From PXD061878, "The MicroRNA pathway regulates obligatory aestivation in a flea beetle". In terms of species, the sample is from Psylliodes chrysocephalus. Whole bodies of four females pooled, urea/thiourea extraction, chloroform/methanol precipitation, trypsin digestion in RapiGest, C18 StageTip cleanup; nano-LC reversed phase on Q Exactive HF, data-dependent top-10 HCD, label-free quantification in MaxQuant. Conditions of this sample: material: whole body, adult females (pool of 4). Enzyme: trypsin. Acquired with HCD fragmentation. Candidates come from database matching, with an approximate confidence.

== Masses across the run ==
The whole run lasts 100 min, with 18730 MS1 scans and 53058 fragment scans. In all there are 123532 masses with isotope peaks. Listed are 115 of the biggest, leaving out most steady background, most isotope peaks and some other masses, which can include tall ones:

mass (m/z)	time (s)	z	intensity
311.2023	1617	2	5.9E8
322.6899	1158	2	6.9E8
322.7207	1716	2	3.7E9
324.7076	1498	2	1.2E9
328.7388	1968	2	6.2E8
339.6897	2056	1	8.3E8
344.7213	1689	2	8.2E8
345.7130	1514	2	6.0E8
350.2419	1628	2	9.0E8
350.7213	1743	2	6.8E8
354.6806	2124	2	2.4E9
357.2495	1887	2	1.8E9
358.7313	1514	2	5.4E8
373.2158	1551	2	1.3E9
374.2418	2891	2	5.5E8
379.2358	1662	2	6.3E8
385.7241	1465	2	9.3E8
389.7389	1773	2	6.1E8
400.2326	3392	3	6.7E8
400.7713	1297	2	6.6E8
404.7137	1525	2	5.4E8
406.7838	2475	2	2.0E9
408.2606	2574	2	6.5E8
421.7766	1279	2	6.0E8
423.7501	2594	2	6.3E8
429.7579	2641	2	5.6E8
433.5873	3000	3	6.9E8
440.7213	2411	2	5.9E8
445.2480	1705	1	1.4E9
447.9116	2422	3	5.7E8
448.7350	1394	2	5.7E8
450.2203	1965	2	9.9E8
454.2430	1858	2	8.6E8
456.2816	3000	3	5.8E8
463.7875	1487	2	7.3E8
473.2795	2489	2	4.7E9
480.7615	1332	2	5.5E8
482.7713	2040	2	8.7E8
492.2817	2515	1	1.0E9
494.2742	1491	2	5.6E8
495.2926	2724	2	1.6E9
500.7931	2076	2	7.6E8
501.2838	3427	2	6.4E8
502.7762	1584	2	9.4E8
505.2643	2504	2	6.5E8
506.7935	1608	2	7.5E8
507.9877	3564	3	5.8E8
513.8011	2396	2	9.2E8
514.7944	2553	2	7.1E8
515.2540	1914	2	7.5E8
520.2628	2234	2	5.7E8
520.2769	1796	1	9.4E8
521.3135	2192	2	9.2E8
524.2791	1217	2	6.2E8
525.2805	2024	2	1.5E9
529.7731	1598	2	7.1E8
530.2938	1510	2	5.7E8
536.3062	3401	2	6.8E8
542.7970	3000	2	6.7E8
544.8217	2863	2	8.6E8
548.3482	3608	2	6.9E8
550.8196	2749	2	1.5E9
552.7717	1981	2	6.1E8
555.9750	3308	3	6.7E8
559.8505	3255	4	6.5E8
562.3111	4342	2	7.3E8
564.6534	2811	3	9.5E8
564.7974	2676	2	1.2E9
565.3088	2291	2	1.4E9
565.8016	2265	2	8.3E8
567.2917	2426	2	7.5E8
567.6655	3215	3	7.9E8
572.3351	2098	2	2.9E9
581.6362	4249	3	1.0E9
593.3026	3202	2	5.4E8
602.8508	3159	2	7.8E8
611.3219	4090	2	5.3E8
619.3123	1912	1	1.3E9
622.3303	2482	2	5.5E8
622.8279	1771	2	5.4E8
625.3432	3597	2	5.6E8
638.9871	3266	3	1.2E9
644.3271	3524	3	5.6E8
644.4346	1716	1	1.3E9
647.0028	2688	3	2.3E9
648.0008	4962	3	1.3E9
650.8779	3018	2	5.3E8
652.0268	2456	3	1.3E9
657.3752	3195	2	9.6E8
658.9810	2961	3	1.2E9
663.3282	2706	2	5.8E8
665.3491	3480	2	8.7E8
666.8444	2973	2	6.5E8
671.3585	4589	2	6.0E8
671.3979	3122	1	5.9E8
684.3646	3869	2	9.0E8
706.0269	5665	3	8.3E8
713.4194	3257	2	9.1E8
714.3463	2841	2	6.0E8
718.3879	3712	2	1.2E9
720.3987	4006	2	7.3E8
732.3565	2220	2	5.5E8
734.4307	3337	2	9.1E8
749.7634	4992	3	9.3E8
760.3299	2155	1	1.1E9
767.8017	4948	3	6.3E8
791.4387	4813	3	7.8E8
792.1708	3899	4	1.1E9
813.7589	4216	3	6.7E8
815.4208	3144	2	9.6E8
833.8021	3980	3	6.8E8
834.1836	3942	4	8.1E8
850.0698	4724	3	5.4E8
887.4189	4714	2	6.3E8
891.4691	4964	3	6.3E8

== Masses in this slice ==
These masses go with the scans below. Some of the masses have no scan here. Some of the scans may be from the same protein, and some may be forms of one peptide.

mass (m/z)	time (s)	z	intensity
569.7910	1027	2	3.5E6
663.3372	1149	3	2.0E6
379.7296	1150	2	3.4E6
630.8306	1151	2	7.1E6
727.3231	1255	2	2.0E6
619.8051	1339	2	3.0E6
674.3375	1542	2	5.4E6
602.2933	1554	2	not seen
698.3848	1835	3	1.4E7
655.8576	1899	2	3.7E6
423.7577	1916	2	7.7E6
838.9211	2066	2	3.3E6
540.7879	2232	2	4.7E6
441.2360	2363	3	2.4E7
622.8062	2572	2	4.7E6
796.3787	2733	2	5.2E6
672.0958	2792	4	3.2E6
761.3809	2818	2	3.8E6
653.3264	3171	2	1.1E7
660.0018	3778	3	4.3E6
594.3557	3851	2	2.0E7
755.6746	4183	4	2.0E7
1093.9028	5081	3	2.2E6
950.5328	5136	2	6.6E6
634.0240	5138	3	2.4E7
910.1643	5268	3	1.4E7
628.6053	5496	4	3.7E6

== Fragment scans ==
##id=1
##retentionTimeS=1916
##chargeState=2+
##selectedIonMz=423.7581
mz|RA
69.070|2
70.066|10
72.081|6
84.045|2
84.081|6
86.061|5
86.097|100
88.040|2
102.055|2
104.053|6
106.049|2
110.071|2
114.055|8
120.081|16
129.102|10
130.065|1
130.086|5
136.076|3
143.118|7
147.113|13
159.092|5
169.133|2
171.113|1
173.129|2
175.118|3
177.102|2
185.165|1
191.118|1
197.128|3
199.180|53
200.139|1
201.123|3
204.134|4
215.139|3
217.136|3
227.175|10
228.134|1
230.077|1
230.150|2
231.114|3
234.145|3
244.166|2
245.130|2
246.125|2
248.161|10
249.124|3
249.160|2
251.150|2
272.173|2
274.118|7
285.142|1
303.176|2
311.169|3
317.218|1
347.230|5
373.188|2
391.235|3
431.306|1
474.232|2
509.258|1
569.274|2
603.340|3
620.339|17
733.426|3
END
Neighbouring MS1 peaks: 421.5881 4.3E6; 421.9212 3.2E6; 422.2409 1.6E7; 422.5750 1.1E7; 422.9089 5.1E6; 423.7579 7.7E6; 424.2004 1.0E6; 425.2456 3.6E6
Suggested sequence: IISWVTK
Estimated confidence: 0.95
From: Ig-like domain-containing protein (PSYICH_LOCUS13317, A0A9P0D3B4)
Fragment ions:
- L/I immonium, 86.097
- a2, 199.180
- y5, 620.339
- y1, 147.113
- y2, 248.161
- y1-H2O, 129.102
- b2, 227.175
- internal-SW, 274.118
- V immonium, 72.081
- K-NH3 immonium, 84.081
- y1-NH3, 130.086
- y3, 347.230
- W immonium, 159.092
- internal-IS, 201.123
- y6, 733.426
- internal-SWV, 373.188
- y2-H2O, 230.150
- internal-IS-CO, 173.129
- internal-SWVT, 474.232
- internal-SW-CO, 246.125

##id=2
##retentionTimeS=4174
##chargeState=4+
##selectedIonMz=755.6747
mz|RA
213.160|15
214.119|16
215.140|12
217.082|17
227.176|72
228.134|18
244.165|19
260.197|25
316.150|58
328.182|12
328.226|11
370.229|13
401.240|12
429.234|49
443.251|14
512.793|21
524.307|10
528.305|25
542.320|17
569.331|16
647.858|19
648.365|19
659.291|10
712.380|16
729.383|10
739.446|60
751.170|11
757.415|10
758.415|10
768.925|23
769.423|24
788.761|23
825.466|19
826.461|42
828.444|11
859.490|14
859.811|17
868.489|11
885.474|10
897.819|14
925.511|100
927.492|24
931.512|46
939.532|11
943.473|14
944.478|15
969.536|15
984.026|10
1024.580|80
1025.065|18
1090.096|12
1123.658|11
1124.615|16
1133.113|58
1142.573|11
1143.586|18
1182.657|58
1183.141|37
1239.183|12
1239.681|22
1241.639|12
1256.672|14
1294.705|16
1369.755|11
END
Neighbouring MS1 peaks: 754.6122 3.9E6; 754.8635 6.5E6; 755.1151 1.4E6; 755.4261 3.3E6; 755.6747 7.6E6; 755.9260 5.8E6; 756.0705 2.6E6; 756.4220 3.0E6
Suggested sequence: LLTDVLVSEGDKVILEGNVVGEPRPEIK via the M+1 peak
Estimated confidence: 0.99
From: Ig-like domain-containing protein (PSYICH_LOCUS13317, A0A9P0D3B4)
Fragment ions:
- y8, 925.511
- y9, 1024.580
- b2, 227.176
- y6, 739.446
- internal-TDV, 316.150
- y22^2+, 1182.657
- y21^2+, 1133.113
- internal-LTDV, 429.234
- y26^3+, 931.512
- y23^3+, 826.461
- y2, 260.197
- y14^2+ M+1, 769.423
- y22^3+, 788.761
- y14^2+, 768.925
- y23^2+ M+1, 1239.681
- y9^2+, 512.793
- y12^2+ M+1, 648.365
- y12^2+, 647.858
- y15^2+, 825.466
- y19^2+, 1025.065
- internal-TD, 217.082
- b5, 542.320
- y12, 1294.705
- internal-NV, 214.119
- y13^2+, 712.380
- internal-VL, 213.160
- y24^3+, 859.490
- b4, 443.251
- y25^3+, 897.819
- y6^2+, 370.229
- y23^2+, 1239.183
- internal-LT, 215.140
- b13, 1369.755
- y7, 868.489
- y10, 1123.658
- precursor-NH3^4+, 751.170
- b3, 328.226
- b5-H2O, 524.307

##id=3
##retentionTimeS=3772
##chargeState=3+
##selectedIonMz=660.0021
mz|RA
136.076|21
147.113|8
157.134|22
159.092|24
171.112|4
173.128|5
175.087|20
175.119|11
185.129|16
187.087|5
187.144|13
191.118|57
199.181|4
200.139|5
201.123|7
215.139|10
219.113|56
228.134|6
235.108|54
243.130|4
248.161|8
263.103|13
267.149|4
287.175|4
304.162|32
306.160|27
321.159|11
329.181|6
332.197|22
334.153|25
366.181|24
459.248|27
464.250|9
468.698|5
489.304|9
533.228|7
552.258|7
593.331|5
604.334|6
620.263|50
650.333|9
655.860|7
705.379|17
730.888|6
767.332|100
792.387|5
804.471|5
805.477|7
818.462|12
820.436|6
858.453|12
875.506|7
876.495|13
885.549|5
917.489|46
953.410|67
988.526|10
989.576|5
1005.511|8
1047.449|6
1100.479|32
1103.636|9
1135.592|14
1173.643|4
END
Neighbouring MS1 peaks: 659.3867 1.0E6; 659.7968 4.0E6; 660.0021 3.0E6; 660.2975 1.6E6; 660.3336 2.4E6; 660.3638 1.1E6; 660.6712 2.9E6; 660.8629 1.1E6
Suggested sequence: DFYELHNQLLTDLQTK
Estimated confidence: 0.99
From: Ig-like domain-containing protein (PSYICH_LOCUS13317, A0A9P0D3B4)
Fragment ions:
- a2, 235.108
- Y immonium, 136.076
- y6, 705.379
- b2, 263.103
- y14^2+, 858.453
- y7, 818.462
- y4, 489.304
- y1, 147.113
- y2, 248.161
- y11^2+, 655.860
- b8, 1047.449
- y5, 604.334
- y10, 1173.643
Probably mixed in: AIFAPGIWGPYK/2 at m/z 660.36, with b2 185.129, b3 332.197, y4 464.250, y5 650.333, y7 820.436, y8 917.489, y9 988.526, y10 1135.592

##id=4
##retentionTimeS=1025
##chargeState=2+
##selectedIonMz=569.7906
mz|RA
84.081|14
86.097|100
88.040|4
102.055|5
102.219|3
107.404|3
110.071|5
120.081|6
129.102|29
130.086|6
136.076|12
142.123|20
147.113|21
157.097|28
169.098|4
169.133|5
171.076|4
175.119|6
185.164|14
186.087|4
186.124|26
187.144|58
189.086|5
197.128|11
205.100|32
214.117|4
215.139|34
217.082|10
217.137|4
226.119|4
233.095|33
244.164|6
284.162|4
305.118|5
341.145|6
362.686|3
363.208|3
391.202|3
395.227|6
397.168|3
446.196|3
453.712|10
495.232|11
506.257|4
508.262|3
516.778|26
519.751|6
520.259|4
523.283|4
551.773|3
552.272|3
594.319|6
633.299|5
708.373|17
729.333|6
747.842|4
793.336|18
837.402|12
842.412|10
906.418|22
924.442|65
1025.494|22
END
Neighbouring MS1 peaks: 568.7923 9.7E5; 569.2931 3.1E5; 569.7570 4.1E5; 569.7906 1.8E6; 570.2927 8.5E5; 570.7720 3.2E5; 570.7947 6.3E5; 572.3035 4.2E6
Suggested sequence: ITSENAQTFK
Estimated confidence: 0.99
From: Ig-like domain-containing protein (PSYICH_LOCUS13317, A0A9P0D3B4)
Fragment ions:
- L/I immonium, 86.097
- y8, 924.442
- a2, 187.144
- b2, 215.139
- y1-H2O, 129.102
- y8-H2O, 906.418
- y9, 1025.494
- y1, 147.113
- y6, 708.373
- K-NH3 immonium, 84.081
- y7, 837.402
- b2-H2O, 197.128
- y8-H2O^2+, 453.712
- internal-SE, 217.082
- y1-NH3, 130.086
- y3, 395.227
- y5, 594.319
- F immonium, 120.081
- E immonium, 102.055
- internal-TS, 189.086
- internal-TS-H2O, 171.076
- internal-NA, 186.087
- b3-H2O, 284.162
- y4, 523.283
- y4-NH3, 506.257

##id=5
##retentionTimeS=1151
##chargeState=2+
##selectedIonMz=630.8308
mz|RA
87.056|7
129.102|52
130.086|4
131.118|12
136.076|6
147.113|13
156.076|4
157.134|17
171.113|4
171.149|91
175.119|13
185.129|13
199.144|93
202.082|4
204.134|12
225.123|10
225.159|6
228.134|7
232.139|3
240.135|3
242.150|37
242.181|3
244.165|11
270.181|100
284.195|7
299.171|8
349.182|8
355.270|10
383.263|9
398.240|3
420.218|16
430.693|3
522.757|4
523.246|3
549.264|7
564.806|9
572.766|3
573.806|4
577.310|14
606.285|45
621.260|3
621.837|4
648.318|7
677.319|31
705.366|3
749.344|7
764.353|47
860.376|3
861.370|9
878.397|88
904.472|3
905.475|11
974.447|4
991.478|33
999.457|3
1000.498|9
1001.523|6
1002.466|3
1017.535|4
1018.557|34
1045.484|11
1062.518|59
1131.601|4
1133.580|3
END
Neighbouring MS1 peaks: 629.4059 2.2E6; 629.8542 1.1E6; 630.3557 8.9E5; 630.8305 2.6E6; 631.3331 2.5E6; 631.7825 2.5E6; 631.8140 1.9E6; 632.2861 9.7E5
Suggested sequence: VVALNSAGEASSR
Estimated confidence: 0.99
From: Ig-like domain-containing protein (PSYICH_LOCUS13317, A0A9P0D3B4)
Fragment ions:
- b3, 270.181
- b2, 199.144
- a2, 171.149
- y9, 878.397
- y11, 1062.518
- y8, 764.353
- y6, 606.285
- y10, 991.478
- y7, 677.319
- internal-AL-CO, 157.134
- y4, 420.218
- internal-AL, 185.129
- y1, 175.119
- y11-NH3, 1045.484
- a4, 355.270
- y9-NH3, 861.370
- b4, 383.263
- internal-ALN, 299.171
- y3, 349.182
- internal-VAL, 284.195
- y5, 549.264
- N immonium, 87.056
- internal-LN, 228.134
- y11-H2O^2+, 522.757
- internal-NS, 202.082
- internal-VA, 171.113
- y10-NH3, 974.447
- y11-NH3^2+, 523.246
- y9-H2O^2+, 430.693
- internal-VALN, 398.240

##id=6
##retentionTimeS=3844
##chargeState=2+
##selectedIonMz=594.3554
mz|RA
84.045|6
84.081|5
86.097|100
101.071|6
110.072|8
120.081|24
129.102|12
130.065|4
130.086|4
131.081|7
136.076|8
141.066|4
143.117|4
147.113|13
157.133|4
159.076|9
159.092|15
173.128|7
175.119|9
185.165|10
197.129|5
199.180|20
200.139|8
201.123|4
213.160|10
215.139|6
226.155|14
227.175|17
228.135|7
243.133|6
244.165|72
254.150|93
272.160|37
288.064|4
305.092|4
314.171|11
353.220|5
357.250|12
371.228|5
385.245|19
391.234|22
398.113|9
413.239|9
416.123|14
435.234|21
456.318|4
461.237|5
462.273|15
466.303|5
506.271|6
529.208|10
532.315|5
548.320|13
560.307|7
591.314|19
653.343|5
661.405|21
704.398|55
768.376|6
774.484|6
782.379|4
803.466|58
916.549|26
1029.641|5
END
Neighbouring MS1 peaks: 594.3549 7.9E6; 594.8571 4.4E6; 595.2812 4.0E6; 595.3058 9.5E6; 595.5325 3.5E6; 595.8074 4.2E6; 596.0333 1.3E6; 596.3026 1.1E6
Suggested sequence: GTLLVLEAFPK
Estimated confidence: 0.99
From: Ig-like domain-containing protein (PSYICH_LOCUS13317, A0A9P0D3B4)
Fragment ions:
- L/I immonium, 86.097
- b3-H2O, 254.150
- y2, 244.165
- y7, 803.466
- y6, 704.398
- b3, 272.160
- y8, 916.549
- F immonium, 120.081
- y3, 391.234
- internal-LL-CO, 199.180
- y5, 591.314
- b4, 385.245
- internal-LL, 227.175
- y4, 462.273
- y2-H2O, 226.155
- y1, 147.113
- y1-H2O, 129.102
- a4, 357.250
- internal-LEA, 314.171
- internal-LV-CO, 185.165
- internal-LV, 213.160
- b2, 159.076
- internal-VLEA, 413.239
- a2, 131.081
- internal-TL, 215.139
- E-H2O immonium, 84.045
- internal-LE, 243.133
- K-NH3 immonium, 84.081
- b5-H2O, 466.303
- internal-TL-H2O, 197.129
- internal-LEAF, 461.237
- y9, 1029.641
- y1-NH3, 130.086
- b2-H2O, 141.066

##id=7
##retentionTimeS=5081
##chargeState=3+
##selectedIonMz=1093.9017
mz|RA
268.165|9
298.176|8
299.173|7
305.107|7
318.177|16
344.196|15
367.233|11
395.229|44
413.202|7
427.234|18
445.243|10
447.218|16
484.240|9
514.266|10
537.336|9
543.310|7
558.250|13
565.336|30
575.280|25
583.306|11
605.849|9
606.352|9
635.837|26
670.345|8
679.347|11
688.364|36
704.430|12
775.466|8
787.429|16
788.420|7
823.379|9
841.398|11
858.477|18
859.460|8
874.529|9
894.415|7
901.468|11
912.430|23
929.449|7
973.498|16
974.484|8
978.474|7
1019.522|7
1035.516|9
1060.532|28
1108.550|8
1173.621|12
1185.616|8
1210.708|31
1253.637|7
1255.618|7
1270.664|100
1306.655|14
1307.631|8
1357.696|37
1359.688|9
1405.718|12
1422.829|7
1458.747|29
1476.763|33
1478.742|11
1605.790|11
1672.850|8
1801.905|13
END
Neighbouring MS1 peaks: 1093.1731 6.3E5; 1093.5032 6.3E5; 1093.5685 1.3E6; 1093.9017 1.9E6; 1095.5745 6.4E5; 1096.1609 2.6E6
Suggested sequence: GIPSPIPIVEDASEAPVFTSPLSDAVIQEGNK via the M+2 peak
Estimated confidence: 0.99
From: Ig-like domain-containing protein (PSYICH_LOCUS13317, A0A9P0D3B4)
Fragment ions:
- y12, 1270.664
- internal-IPSP, 395.229
- y13, 1357.696
- y6, 688.364
- b15, 1476.763
- b6, 565.336
- y14, 1458.747
- y10, 1060.532
- y12^2+, 635.837
- y5, 575.280
- y8, 858.477
- y7, 787.429
- y3, 318.177
- y9, 973.498
- y4, 447.218
- internal-PVF, 344.196
- y17, 1801.905
- y5-NH3, 558.250
- y11, 1173.621
- b14, 1405.718
- y17^2+, 901.468
- y13^2+, 679.347
- internal-PLSDAV, 583.306
- y15, 1605.790
- internal-PVFT, 445.243
- a6, 537.336
- b9, 874.529
- internal-PLSDA, 484.240
- b3, 268.165
- internal-IPS, 298.176
- b17, 1672.850
- y6-H2O, 670.345
- b8, 775.466
- y12-NH3, 1253.637
- internal-PLSD, 413.202

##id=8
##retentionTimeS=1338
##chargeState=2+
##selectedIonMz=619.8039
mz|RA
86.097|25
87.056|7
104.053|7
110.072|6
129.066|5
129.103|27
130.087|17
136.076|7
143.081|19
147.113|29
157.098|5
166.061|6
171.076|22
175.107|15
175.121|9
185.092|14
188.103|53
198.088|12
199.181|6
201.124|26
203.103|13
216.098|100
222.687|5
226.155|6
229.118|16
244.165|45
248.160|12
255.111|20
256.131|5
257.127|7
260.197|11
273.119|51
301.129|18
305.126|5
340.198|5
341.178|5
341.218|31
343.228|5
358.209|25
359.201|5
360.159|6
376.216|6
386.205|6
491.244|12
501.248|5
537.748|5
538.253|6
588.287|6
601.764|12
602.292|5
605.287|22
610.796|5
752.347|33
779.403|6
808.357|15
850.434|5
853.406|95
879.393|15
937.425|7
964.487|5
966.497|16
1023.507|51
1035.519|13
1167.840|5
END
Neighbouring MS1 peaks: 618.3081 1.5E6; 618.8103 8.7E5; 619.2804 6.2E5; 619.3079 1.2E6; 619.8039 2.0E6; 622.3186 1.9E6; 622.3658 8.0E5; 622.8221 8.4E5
Suggested sequence: NTGITFNDQTK
Estimated confidence: 0.99
From: Ig-like domain-containing protein (PSYICH_LOCUS13317, A0A9P0D3B4)
Fragment ions:
- b2, 216.098
- y7, 853.406
- a2, 188.103
- y9, 1023.507
- b3, 273.119
- y6, 752.347
- y1, 147.113
- y1-H2O, 129.103
- y3-H2O, 358.209
- L/I immonium, 86.097
- y5, 605.287
- b3-H2O, 255.111
- y1-NH3, 130.087
- y8, 966.497
- y4, 491.244
- y2, 248.160
- b2-H2O, 198.088
- a1, 87.056
- y3, 376.216
- b4, 386.205
- precursor-H2O^2+, 610.796

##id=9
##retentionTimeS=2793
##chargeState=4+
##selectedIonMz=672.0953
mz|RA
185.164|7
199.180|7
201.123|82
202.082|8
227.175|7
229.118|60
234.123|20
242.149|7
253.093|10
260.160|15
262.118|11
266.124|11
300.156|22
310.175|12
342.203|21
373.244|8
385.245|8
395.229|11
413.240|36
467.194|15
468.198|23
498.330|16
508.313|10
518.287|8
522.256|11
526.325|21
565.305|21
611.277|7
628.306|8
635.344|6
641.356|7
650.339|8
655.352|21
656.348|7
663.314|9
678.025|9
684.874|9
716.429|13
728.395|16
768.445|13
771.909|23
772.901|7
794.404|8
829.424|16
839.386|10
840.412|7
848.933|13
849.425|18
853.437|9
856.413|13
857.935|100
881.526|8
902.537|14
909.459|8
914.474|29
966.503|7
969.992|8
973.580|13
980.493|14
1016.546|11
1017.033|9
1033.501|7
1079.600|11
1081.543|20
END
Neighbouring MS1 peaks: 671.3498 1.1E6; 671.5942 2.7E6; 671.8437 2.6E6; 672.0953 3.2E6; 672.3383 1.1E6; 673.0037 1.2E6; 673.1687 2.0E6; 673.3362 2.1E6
Suggested sequence: DLLANSNQLGDSSSSAELLLHENKK via the M+2 peak
Estimated confidence: 0.99
From: Ig-like domain-containing protein (PSYICH_LOCUS13317, A0A9P0D3B4)
Fragment ions:
- y16^2+, 857.935
- a2, 201.123
- b2, 229.118
- b4, 413.240
- y17^2+, 914.474
- y14^2+, 771.909
- b3, 342.203
- y5, 655.352
- y16-NH3^2+, 849.425
- y15^2+, 829.424
- y13^2+, 728.395
- y6, 768.445
- b8, 856.413
- y16-H2O^2+, 848.933
- b4-H2O, 395.229
- b8-NH3, 839.386
- y12^2+, 684.874
- y18-NH3^2+, 969.992
- y7, 881.526
- a4, 385.245
- internal-NS, 202.082
- y4, 518.287
- internal-QL, 242.149
- y11^2+, 641.356
- internal-LL, 227.175
- internal-LL-CO, 199.180

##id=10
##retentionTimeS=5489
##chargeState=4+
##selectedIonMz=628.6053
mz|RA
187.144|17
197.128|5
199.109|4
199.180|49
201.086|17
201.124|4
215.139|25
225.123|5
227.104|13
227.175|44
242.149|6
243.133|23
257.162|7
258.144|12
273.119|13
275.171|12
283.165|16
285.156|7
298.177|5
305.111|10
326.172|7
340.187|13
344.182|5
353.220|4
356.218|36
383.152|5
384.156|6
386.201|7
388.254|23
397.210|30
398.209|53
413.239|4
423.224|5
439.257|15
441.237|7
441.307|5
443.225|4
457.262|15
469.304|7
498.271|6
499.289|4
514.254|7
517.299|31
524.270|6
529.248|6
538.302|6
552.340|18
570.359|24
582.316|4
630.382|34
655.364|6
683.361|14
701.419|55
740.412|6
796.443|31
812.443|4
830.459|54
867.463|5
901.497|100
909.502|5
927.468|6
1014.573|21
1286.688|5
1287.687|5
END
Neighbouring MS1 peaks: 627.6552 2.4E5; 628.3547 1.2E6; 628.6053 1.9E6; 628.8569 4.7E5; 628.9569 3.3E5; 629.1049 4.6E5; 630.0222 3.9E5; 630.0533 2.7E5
Suggested sequence: ILEITPELTTLGNTLAEALELQK via the M+1 peak
Estimated confidence: 0.98
From: Ig-like domain-containing protein (PSYICH_LOCUS13317, A0A9P0D3B4)
Fragment ions:
- y8, 901.497
- y6, 701.419
- y7, 830.459
- a2, 199.180
- b2, 227.175
- b3, 356.218
- y5, 630.382
- b7, 796.443
- y4, 517.299
- internal-IT, 215.139
- y3, 388.254
- internal-LE, 243.133
- y9, 1014.573
- b5-H2O, 552.340
- internal-IT-CO, 187.144
- internal-AE, 201.086
- internal-LEIT, 457.262
- internal-PE, 227.104
- internal-PEL, 340.187
- internal-GNT, 273.119
- y2-NH3, 258.144
- y2, 275.171
- y2-H2O, 257.162
- internal-EIT-H2O, 326.172
- internal-LGN, 285.156
- internal-TLGN, 386.201
- b4, 469.304
- internal-LQ, 242.149
- internal-PELTTL, 655.364
- y12 M+1, 1287.687
- internal-IT-H2O, 197.128
- internal-LE-H2O, 225.123
- a4, 441.307
- internal-EIT, 344.182
- y12, 1286.688
- y4-H2O, 499.289
- internal-TP, 199.109
- y7-H2O, 812.443

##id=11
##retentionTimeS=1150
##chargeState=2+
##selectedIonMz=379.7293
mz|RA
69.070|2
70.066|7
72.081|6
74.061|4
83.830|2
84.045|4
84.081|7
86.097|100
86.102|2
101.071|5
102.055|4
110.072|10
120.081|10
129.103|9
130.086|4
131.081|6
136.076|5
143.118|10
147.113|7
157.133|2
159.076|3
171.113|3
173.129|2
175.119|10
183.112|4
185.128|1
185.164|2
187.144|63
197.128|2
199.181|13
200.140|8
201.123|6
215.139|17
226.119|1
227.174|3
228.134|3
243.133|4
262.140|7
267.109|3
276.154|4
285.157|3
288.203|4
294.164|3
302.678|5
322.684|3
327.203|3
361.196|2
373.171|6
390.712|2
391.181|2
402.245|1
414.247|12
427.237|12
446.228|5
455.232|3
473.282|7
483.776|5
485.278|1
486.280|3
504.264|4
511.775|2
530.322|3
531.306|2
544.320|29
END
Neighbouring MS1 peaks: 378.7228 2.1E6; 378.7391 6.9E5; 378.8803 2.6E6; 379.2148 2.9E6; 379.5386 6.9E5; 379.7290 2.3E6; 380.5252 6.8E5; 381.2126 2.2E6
Suggested sequence: TLAANLR
Estimated confidence: 0.98
From: Ig-like domain-containing protein (PSYICH_LOCUS13317, A0A9P0D3B4)
Fragment ions:
- L/I immonium, 86.097
- a2, 187.144
- y5, 544.320
- b2, 215.139
- y1, 175.119
- internal-NL-CO, 200.140
- y4, 473.282
- y2, 288.203
- a1, 74.061
- internal-NL, 228.134
- b2-H2O, 197.128
- internal-LA-CO, 157.133
- y3, 402.245
- internal-LA, 185.128

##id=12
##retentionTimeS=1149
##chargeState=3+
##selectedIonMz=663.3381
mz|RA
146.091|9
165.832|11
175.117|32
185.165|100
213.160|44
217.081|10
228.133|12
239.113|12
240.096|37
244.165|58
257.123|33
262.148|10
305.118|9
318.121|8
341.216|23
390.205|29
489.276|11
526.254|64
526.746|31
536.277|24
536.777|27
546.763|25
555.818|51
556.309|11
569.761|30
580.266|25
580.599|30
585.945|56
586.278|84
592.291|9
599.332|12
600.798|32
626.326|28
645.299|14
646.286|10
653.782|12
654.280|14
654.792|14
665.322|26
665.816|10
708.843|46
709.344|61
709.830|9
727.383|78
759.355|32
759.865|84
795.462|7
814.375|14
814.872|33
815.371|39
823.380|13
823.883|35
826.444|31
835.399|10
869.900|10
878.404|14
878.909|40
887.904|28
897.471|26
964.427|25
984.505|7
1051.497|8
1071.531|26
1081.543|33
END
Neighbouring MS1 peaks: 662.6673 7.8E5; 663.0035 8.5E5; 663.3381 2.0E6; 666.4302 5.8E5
Suggested sequence: LVQQTSEESSAVTHVQSR via the M+2 peak
Estimated confidence: 0.98
From: Ig-like domain-containing protein (PSYICH_LOCUS13317, A0A9P0D3B4)
Fragment ions:
- a2, 185.165
- y6, 727.383
- y13^2+ M+1, 709.344
- y13^2+, 708.843
- b2, 213.160
- y16-NH3^2+, 878.909
- y15-NH3^2+ M+1, 815.371
- y15^2+ M+1, 823.883
- y15-NH3^2+, 814.872
- y14^2+, 759.355
- y1, 175.117
- y11^2+, 600.798
- y7, 826.444
- y3, 390.205
- y5, 626.326
- y10^2+ M+1, 536.777
- y10, 1071.531
- y8, 897.471
- y12^2+, 665.322
- y10^2+, 536.277
- b3, 341.216
- y16-H2O^2+, 878.404
- y15-H2O^2+, 814.375
- y15^2+, 823.380
- y4, 489.276
- y2, 262.148
- y11-NH3^2+, 592.291
- y9, 984.505

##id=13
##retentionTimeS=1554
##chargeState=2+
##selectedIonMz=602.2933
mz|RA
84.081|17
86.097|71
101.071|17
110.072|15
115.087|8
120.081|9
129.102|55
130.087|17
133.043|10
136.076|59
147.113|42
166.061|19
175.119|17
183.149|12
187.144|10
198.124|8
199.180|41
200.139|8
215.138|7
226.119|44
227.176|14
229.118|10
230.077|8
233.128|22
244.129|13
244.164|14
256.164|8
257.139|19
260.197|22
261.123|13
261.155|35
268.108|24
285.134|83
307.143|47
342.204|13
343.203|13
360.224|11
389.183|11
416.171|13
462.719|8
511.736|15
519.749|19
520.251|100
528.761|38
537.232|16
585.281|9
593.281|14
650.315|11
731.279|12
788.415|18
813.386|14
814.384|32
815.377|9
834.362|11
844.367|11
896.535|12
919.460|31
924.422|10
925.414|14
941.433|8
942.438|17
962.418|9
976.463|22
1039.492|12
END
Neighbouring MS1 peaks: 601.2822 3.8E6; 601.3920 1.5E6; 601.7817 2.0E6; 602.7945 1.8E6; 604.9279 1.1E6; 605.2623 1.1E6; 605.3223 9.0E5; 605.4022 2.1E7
Suggested sequence: FHMEADIVNK
Estimated confidence: 0.99
From: Ig-like domain-containing protein (PSYICH_LOCUS13317, A0A9P0D3B4)
Fragment ions:
- y9-NH3^2+, 520.251
- b2, 285.134
- L/I immonium, 86.097
- y1-H2O, 129.102
- y1, 147.113
- y9^2+, 528.761
- y2, 261.155
- y8, 919.460
- a2, 257.139
- y7, 788.415
- K-NH3 immonium, 84.081
- y1-NH3, 130.087
- H immonium, 110.072
- b3, 416.171
- y2-NH3, 244.129
- b6, 731.279
- y9-NH3, 1039.492
- b7, 844.367
- y3, 360.224
- internal-DI, 229.118
- F immonium, 120.081

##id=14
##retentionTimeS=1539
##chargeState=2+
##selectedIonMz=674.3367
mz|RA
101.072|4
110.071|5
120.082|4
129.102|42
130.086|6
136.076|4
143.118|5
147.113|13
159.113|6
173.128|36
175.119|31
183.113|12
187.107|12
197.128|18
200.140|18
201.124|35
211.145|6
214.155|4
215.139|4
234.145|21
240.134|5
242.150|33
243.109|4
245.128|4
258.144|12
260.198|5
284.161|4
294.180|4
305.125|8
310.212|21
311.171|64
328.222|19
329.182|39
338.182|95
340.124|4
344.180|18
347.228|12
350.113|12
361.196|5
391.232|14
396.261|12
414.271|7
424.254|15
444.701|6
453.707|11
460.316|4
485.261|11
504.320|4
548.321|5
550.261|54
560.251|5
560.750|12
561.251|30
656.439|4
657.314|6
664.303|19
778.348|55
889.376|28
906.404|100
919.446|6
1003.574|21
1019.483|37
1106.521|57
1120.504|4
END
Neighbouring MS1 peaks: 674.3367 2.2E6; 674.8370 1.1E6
Suggested sequence: AGISIQNNPDYR
Estimated confidence: 0.99
From: Ig-like domain-containing protein (PSYICH_LOCUS13317, A0A9P0D3B4)
Fragment ions:
- y7, 906.404
- y2, 338.182
- b4-H2O, 311.171
- y9, 1106.521
- y6, 778.348
- y4, 550.261
- b4, 329.182
- y8, 1019.483
- internal-IS-CO, 173.128
- internal-IS, 201.124
- b3, 242.150
- y1, 175.119
- y7-NH3, 889.376
- y5, 664.303
- b5-H2O, 424.254
- internal-GIS, 258.144
- internal-IS-H2O, 183.113
- y7^2+, 453.707
- y7-H2O^2+, 444.701
- internal-GIS-H2O, 240.134
- Y immonium, 136.076
- a3, 214.155
- internal-QN, 243.109
- a2, 101.072

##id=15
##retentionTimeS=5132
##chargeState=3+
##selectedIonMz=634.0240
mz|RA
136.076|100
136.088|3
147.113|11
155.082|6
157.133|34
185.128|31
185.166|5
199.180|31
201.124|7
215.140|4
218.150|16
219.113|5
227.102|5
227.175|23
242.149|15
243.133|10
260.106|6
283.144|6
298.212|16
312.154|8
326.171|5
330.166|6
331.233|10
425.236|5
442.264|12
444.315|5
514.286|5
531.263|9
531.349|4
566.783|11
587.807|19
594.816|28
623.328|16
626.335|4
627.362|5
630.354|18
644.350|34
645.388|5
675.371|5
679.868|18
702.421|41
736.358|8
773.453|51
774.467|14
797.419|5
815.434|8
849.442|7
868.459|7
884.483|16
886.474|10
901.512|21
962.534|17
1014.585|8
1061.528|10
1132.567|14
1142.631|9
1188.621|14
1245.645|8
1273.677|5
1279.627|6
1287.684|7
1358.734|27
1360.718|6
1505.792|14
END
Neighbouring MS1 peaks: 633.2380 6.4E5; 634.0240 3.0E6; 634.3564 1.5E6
Suggested sequence: ALLESLMGALQAGNSLLAK
Estimated confidence: 0.99
From: Ig-like domain-containing protein (PSYICH_LOCUS13317, A0A9P0D3B4)
Fragment ions:
- y8, 773.453
- y7, 702.421
- a2, 157.133
- b2, 185.128
- y9, 901.512
- b3, 298.212
- y9-NH3, 884.483
- y2, 218.150
- internal-GAL, 242.149
- y1, 147.113
- y3, 331.233
- b9, 886.474
- y12, 1142.631
- b8, 815.434
- internal-LES-H2O, 312.154
- y10, 1014.585
- b9-H2O, 868.459
- y2-NH3, 201.124
- internal-MGA, 260.106
- internal-LES, 330.166
- b8-H2O, 797.419
- b6, 627.362
- y6, 645.388
- b5, 514.286
- y13, 1273.677
- y4, 444.315
- y5, 531.349

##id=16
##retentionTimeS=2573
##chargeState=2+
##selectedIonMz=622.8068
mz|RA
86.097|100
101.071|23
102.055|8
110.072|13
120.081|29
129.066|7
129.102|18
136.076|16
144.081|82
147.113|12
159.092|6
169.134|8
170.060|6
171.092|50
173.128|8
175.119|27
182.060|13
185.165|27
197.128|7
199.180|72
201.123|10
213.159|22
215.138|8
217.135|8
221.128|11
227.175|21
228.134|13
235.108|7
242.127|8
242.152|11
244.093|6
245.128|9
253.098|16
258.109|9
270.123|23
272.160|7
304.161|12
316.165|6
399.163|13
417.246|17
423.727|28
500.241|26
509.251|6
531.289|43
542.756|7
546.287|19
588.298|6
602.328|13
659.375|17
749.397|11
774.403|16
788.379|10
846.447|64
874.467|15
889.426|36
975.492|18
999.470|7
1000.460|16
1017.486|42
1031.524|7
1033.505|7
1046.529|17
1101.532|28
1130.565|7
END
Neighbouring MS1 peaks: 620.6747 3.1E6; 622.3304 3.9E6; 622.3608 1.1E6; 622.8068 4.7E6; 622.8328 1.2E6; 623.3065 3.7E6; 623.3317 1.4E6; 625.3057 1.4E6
Suggested sequence: NINENIDDLGK
Estimated confidence: 0.40
From: Ig-like domain-containing protein (PSYICH_LOCUS13317, A0A9P0D3B4), if the peptide is right
Fragment ions:
- L/I immonium, 86.097
- y9, 1017.486
- y9-H2O^2+, 500.241
- y1-H2O, 129.102
- y7, 774.403
- y9-NH3, 1000.460
- b2, 228.134
- y1, 147.113
- E immonium, 102.055
- y9-H2O, 999.470
- y10, 1130.565
- y9^2+, 509.251
Probably mixed in: LLQDDLEIER/2 at m/z 622.33, with y1 175.119, b2 227.175, y2 304.161, y3 417.246, y4 546.287, y5 659.375, y7 889.426

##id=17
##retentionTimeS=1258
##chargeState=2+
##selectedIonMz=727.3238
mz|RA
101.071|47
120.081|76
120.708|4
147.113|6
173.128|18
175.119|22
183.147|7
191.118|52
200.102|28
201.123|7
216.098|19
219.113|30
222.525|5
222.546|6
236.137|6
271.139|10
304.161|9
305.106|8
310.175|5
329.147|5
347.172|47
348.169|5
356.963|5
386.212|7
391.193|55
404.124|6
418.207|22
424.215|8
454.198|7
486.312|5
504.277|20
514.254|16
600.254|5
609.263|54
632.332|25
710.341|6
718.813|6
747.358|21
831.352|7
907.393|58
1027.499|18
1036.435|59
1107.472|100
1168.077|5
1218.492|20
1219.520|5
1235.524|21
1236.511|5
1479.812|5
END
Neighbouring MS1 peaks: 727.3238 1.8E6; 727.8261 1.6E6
Suggested sequence: FAQAEC(cam)DQISER
Estimated confidence: 0.99
From: Ig-like domain-containing protein (PSYICH_LOCUS13317, A0A9P0D3B4)
Fragment ions:
- y9, 1107.472
- F immonium, 120.081
- y8, 1036.435
- y7, 907.393
- y3, 391.193
- y10-H2O^2+, 609.263
- a2, 191.118
- b3, 347.172
- Q immonium, 101.071
- b2, 219.113
- internal-AQ, 200.102
- y5, 632.332
- y1, 175.119
- b4, 418.207
- y6, 747.358
- y10, 1235.524
- y4, 504.277
- y10-NH3, 1218.492
- internal-IS-CO, 173.128
- internal-AQA, 271.139
- y2, 304.161
- y7^2+, 454.198
- internal-IS, 201.123
- precursor-NH3^2+, 718.813
- internal-C(cam)DQ, 404.124
- internal-QAE, 329.147

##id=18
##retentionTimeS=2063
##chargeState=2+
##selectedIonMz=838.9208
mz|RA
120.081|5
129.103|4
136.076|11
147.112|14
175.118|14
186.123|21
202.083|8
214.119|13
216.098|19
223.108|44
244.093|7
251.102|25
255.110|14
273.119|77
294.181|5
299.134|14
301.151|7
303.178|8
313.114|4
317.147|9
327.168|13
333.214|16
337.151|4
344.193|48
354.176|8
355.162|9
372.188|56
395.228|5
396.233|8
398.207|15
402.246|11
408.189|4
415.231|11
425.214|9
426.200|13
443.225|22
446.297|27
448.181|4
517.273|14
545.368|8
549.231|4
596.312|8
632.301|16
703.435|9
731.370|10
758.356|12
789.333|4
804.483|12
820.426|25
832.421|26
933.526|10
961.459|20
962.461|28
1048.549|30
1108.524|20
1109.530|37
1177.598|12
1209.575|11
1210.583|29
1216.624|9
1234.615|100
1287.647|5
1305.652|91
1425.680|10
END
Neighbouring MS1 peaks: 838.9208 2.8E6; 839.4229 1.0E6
Suggested sequence: ASNVAGEDETSAVLSVK
Estimated confidence: 0.99
From: Ig-like domain-containing protein (PSYICH_LOCUS13317, A0A9P0D3B4)
Fragment ions:
- y12, 1234.615
- y13, 1305.652
- b3, 273.119
- b4, 372.188
- a4, 344.193
- y10, 1048.549
- y4, 446.297
- b5, 443.225
- internal-NV-CO, 186.123
- y3, 333.214
- y1, 147.112
- b3-H2O, 255.110
- b5-NH3, 426.200
- internal-NV, 214.119
- y11, 1177.598
- y8, 804.483
- a5, 415.231
- y9, 933.526
- b4-NH3, 355.162
- y7, 703.435
- b5-H2O, 425.214
- y5, 545.368
- b4-H2O, 354.176
- internal-SN, 202.083
- internal-SNV, 301.151
- y13-H2O, 1287.647
- y1-H2O, 129.103

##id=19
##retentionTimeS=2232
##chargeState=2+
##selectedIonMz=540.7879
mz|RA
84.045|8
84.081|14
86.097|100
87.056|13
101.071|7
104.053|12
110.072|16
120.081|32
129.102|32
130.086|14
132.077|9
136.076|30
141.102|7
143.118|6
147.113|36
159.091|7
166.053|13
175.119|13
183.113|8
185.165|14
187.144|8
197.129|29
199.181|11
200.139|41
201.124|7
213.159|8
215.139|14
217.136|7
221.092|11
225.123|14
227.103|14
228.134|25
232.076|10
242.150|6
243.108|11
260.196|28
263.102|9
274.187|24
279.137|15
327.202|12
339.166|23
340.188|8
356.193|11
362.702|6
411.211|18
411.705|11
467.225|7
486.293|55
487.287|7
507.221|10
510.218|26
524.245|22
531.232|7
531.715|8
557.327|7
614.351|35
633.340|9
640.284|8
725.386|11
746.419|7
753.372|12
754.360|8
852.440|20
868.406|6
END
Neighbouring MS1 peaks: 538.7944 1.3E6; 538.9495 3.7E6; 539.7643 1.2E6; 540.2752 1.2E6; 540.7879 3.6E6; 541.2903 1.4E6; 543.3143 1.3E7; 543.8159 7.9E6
Suggested sequence: (pyro)-QLNQGAPEIK
Estimated confidence: 0.99
From: Ig-like domain-containing protein (PSYICH_LOCUS13317, A0A9P0D3B4)
Fragment ions:
- L/I immonium, 86.097
- y4, 486.293
- y1, 147.113
- y6, 614.351
- y1-H2O, 129.102
- a2, 197.129
- y2, 260.196
- b3, 339.166
- b5, 524.245
- K-NH3 immonium, 84.081
- y1-NH3, 130.086
- b2, 225.123
- N immonium, 87.056
- internal-LNQ, 356.193
- y7-NH3, 725.386
- b5-NH3, 507.221
- internal-PEI, 340.188
- a1, 84.045
- y5, 557.327
- Q immonium, 101.071
- b4, 467.225
- y7-H2O^2+, 362.702

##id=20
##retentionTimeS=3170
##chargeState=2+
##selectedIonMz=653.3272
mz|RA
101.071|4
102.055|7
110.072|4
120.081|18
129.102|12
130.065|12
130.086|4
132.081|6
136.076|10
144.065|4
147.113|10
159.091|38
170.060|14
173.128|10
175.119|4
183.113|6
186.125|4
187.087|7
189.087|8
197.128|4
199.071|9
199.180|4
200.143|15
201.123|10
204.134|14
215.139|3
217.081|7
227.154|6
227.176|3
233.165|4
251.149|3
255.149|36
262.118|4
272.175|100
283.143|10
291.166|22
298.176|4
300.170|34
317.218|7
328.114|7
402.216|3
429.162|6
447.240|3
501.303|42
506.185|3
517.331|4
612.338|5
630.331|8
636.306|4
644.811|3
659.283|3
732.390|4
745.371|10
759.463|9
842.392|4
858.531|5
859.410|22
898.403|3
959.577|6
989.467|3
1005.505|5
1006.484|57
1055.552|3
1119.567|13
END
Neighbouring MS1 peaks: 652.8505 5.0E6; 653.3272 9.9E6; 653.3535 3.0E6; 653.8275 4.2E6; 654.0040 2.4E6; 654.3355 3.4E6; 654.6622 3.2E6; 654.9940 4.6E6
Suggested sequence: WLFNDEPISGK
Estimated confidence: 0.99
From: Ig-like domain-containing protein (PSYICH_LOCUS13317, A0A9P0D3B4)
Fragment ions:
- a2, 272.175
- y9, 1006.484
- y5, 501.303
- W immonium, 159.091
- b2, 300.170
- y3, 291.166
- y8, 859.410
- F immonium, 120.081
- y2, 204.134
- y10, 1119.567
- y1-H2O, 129.102
- internal-IS-CO, 173.128
- y7, 745.371
- internal-IS, 201.123
- y1, 147.113
- E immonium, 102.055
- internal-IS-H2O, 183.113
- y6-H2O, 612.338
- y1-NH3, 130.086
- y2-H2O, 186.125
- internal-PIS, 298.176
- internal-FN, 262.118
- y8-NH3, 842.392
- internal-FNDE, 506.185
- b3, 447.240
- b5-NH3, 659.283
- precursor-NH3^2+, 644.811

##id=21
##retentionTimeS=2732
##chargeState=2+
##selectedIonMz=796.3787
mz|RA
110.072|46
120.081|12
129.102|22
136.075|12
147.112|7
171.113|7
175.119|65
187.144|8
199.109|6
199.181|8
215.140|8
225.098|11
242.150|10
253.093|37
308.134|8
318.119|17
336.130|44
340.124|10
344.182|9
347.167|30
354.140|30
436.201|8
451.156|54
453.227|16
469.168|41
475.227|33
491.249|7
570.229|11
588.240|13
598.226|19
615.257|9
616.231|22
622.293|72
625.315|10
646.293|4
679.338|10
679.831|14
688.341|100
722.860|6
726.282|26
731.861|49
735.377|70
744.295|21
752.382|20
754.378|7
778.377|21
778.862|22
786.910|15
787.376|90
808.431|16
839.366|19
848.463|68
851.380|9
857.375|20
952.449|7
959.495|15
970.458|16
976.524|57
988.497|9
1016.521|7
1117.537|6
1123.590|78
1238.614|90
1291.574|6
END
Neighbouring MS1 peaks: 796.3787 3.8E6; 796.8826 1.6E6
Suggested sequence: ESHDFQLLFQGDR
Estimated confidence: 0.99
From: Ig-like domain-containing protein (PSYICH_LOCUS13317, A0A9P0D3B4)
Fragment ions:
- y11^2+, 688.341
- y10, 1238.614
- precursor-H2O^2+, 787.376
- y9, 1123.590
- y5, 622.293
- y6, 735.377
- y7, 848.463
- y1, 175.119
- y8, 976.524
- b4-H2O, 451.156
- y12^2+, 731.861
- H immonium, 110.072
- b3-H2O, 336.130
- b4, 469.168
- internal-HD, 253.093
- y4, 475.227
- b3, 354.140
- y3, 347.167
- b6-H2O, 726.282
- b5, 616.231
- b6, 744.295
- b7, 857.375
- b5-H2O, 598.226
- b7-H2O, 839.366
- b8, 970.458
- y8-NH3, 959.495
- y11-NH3^2+, 679.831
- a5, 588.240
- F immonium, 120.081
- internal-SH, 225.098
- y11-H2O^2+, 679.338
- internal-QL, 242.150
- internal-SHD, 340.124
- b8-H2O, 952.449
- b9, 1117.537

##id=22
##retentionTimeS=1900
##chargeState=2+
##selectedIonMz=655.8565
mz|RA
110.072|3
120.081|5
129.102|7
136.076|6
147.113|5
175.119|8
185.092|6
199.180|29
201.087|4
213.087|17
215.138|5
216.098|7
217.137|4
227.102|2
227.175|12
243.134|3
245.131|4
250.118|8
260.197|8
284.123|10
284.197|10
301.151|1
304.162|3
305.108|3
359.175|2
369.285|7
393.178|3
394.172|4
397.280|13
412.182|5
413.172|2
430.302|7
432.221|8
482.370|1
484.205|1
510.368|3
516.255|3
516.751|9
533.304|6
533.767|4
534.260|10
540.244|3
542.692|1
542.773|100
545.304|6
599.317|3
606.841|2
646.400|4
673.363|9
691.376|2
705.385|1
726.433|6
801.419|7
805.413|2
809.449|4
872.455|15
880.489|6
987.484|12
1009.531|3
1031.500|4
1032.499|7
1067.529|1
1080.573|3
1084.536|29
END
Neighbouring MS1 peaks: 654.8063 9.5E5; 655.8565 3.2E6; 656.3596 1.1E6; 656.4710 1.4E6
Suggested sequence: LLPDAQQLQER
Estimated confidence: 0.99
From: Ig-like domain-containing protein (PSYICH_LOCUS13317, A0A9P0D3B4)
Fragment ions:
- y9^2+, 542.773
- y9, 1084.536
- a2, 199.180
- internal-PD, 213.087
- y7, 872.455
- y8, 987.484
- b2, 227.175
- y9-NH3^2+, 534.260
- internal-PDA, 284.123
- y5, 673.363
- y1, 175.119
- y3, 432.221
- y6, 801.419
- y4, 545.304
- internal-PD-CO, 185.092
- internal-PDAQ, 412.182
- y9-H2O^2+, 533.767
- y2, 304.162
- y10^2+, 599.317
- internal-PDAQQ, 540.244

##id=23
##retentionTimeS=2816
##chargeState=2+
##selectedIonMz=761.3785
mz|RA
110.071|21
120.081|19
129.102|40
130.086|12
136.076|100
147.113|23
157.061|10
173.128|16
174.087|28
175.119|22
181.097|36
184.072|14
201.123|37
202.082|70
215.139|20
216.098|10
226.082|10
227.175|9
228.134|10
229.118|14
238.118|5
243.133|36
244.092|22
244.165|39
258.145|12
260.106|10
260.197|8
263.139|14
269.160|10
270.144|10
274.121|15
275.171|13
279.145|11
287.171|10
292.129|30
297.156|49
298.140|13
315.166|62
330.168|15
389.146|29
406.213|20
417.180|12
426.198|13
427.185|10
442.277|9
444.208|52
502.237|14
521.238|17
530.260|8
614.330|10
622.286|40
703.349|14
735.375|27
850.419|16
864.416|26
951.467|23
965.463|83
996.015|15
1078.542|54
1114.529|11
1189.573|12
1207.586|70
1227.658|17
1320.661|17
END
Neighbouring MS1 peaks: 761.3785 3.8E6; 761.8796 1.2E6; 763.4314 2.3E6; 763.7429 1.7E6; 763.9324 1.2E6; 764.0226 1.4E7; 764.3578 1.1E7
Suggested sequence: NSIEITEITDMQK
Estimated confidence: 0.99
From: Ig-like domain-containing protein (PSYICH_LOCUS13317, A0A9P0D3B4)
Fragment ions:
- y8, 965.463
- y10, 1207.586
- b2, 202.082
- b3, 315.166
- y9, 1078.542
- b4, 444.208
- b3-H2O, 297.156
- y5, 622.286
- y1-H2O, 129.102
- internal-SI, 201.123
- internal-IE, 243.133
- a2, 174.087
- y6, 735.375
- y7, 864.416
- y1, 147.113
- internal-IT, 215.139
- y3, 406.213
- y4, 521.238
- y11, 1320.661
- internal-SI-CO, 173.128
- internal-SIE, 330.168
- b2-H2O, 184.072
- b4-H2O, 426.198
- y2, 275.171
- b3-NH3, 298.140
- y10-H2O, 1189.573
- y2-NH3, 258.145
- y1-NH3, 130.086
- b4-NH3, 427.185
- a3, 287.171
- internal-MQ, 260.106

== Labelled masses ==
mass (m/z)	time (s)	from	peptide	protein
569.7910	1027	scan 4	ITSENAQTFK	Ig-like domain-containing protein (A0A9P0D3B4)
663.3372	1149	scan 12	LVQQTSEESSAVTHVQSR via the M+2 peak	Ig-like domain-containing protein (A0A9P0D3B4)
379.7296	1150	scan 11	TLAANLR	Ig-like domain-containing protein (A0A9P0D3B4)
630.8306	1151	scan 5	VVALNSAGEASSR	Ig-like domain-containing protein (A0A9P0D3B4)
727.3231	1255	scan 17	FAQAEC(cam)DQISER	Ig-like domain-containing protein (A0A9P0D3B4)
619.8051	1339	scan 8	NTGITFNDQTK	Ig-like domain-containing protein (A0A9P0D3B4)
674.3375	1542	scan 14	AGISIQNNPDYR	Ig-like domain-containing protein (A0A9P0D3B4)
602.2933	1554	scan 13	FHMEADIVNK	Ig-like domain-containing protein (A0A9P0D3B4)
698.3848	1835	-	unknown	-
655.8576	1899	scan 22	LLPDAQQLQER	Ig-like domain-containing protein (A0A9P0D3B4)
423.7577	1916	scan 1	IISWVTK	Ig-like domain-containing protein (A0A9P0D3B4)
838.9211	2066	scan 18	ASNVAGEDETSAVLSVK	Ig-like domain-containing protein (A0A9P0D3B4)
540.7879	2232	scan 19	(pyro)-QLNQGAPEIK	Ig-like domain-containing protein (A0A9P0D3B4)
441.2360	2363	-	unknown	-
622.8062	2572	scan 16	NINENIDDLGK (only a guess)	Ig-like domain-containing protein (A0A9P0D3B4), if the peptide is right
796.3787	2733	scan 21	ESHDFQLLFQGDR	Ig-like domain-containing protein (A0A9P0D3B4)
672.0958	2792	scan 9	DLLANSNQLGDSSSSAELLLHENKK via the M+2 peak	Ig-like domain-containing protein (A0A9P0D3B4)
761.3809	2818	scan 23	NSIEITEITDMQK	Ig-like domain-containing protein (A0A9P0D3B4)
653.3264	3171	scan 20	WLFNDEPISGK	Ig-like domain-containing protein (A0A9P0D3B4)
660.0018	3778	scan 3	DFYELHNQLLTDLQTK	Ig-like domain-containing protein (A0A9P0D3B4)
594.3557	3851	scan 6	GTLLVLEAFPK	Ig-like domain-containing protein (A0A9P0D3B4)
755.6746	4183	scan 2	LLTDVLVSEGDKVILEGNVVGEPRPEIK via the M+1 peak	Ig-like domain-containing protein (A0A9P0D3B4)
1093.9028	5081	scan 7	GIPSPIPIVEDASEAPVFTSPLSDAVIQEGNK via the M+2 peak	Ig-like domain-containing protein (A0A9P0D3B4)
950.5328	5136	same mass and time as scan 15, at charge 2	ALLESLMGALQAGNSLLAK	Ig-like domain-containing protein (A0A9P0D3B4)
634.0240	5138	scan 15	ALLESLMGALQAGNSLLAK	Ig-like domain-containing protein (A0A9P0D3B4)
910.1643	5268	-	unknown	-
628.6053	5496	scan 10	ILEITPELTTLGNTLAEALELQK via the M+1 peak	Ig-like domain-containing protein (A0A9P0D3B4)

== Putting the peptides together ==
- Scans 1, 2, 3, 4, 5, 6, 7, 8, 9, 10, 11, 12, 13, 14, 15, 17, 18, 19, 20, 21, 22 and 23: 22 peptides of Ig-like domain-containing protein (PSYICH_LOCUS13317, A0A9P0D3B4). These scans cover residues 184-206, 317-335, 413-448, 639-654, 711-720, 760-770, 831-837, 888-905, 980-991, 1241-1247, 1433-1445, 1455-1486, 1506-1517, 1544-1560, 1724-1734, 1822-1834, 1852-1864, 1898-1925, 2034-2044 and 2157-2176 of its 3913 residues. Scan 16 may belong here too.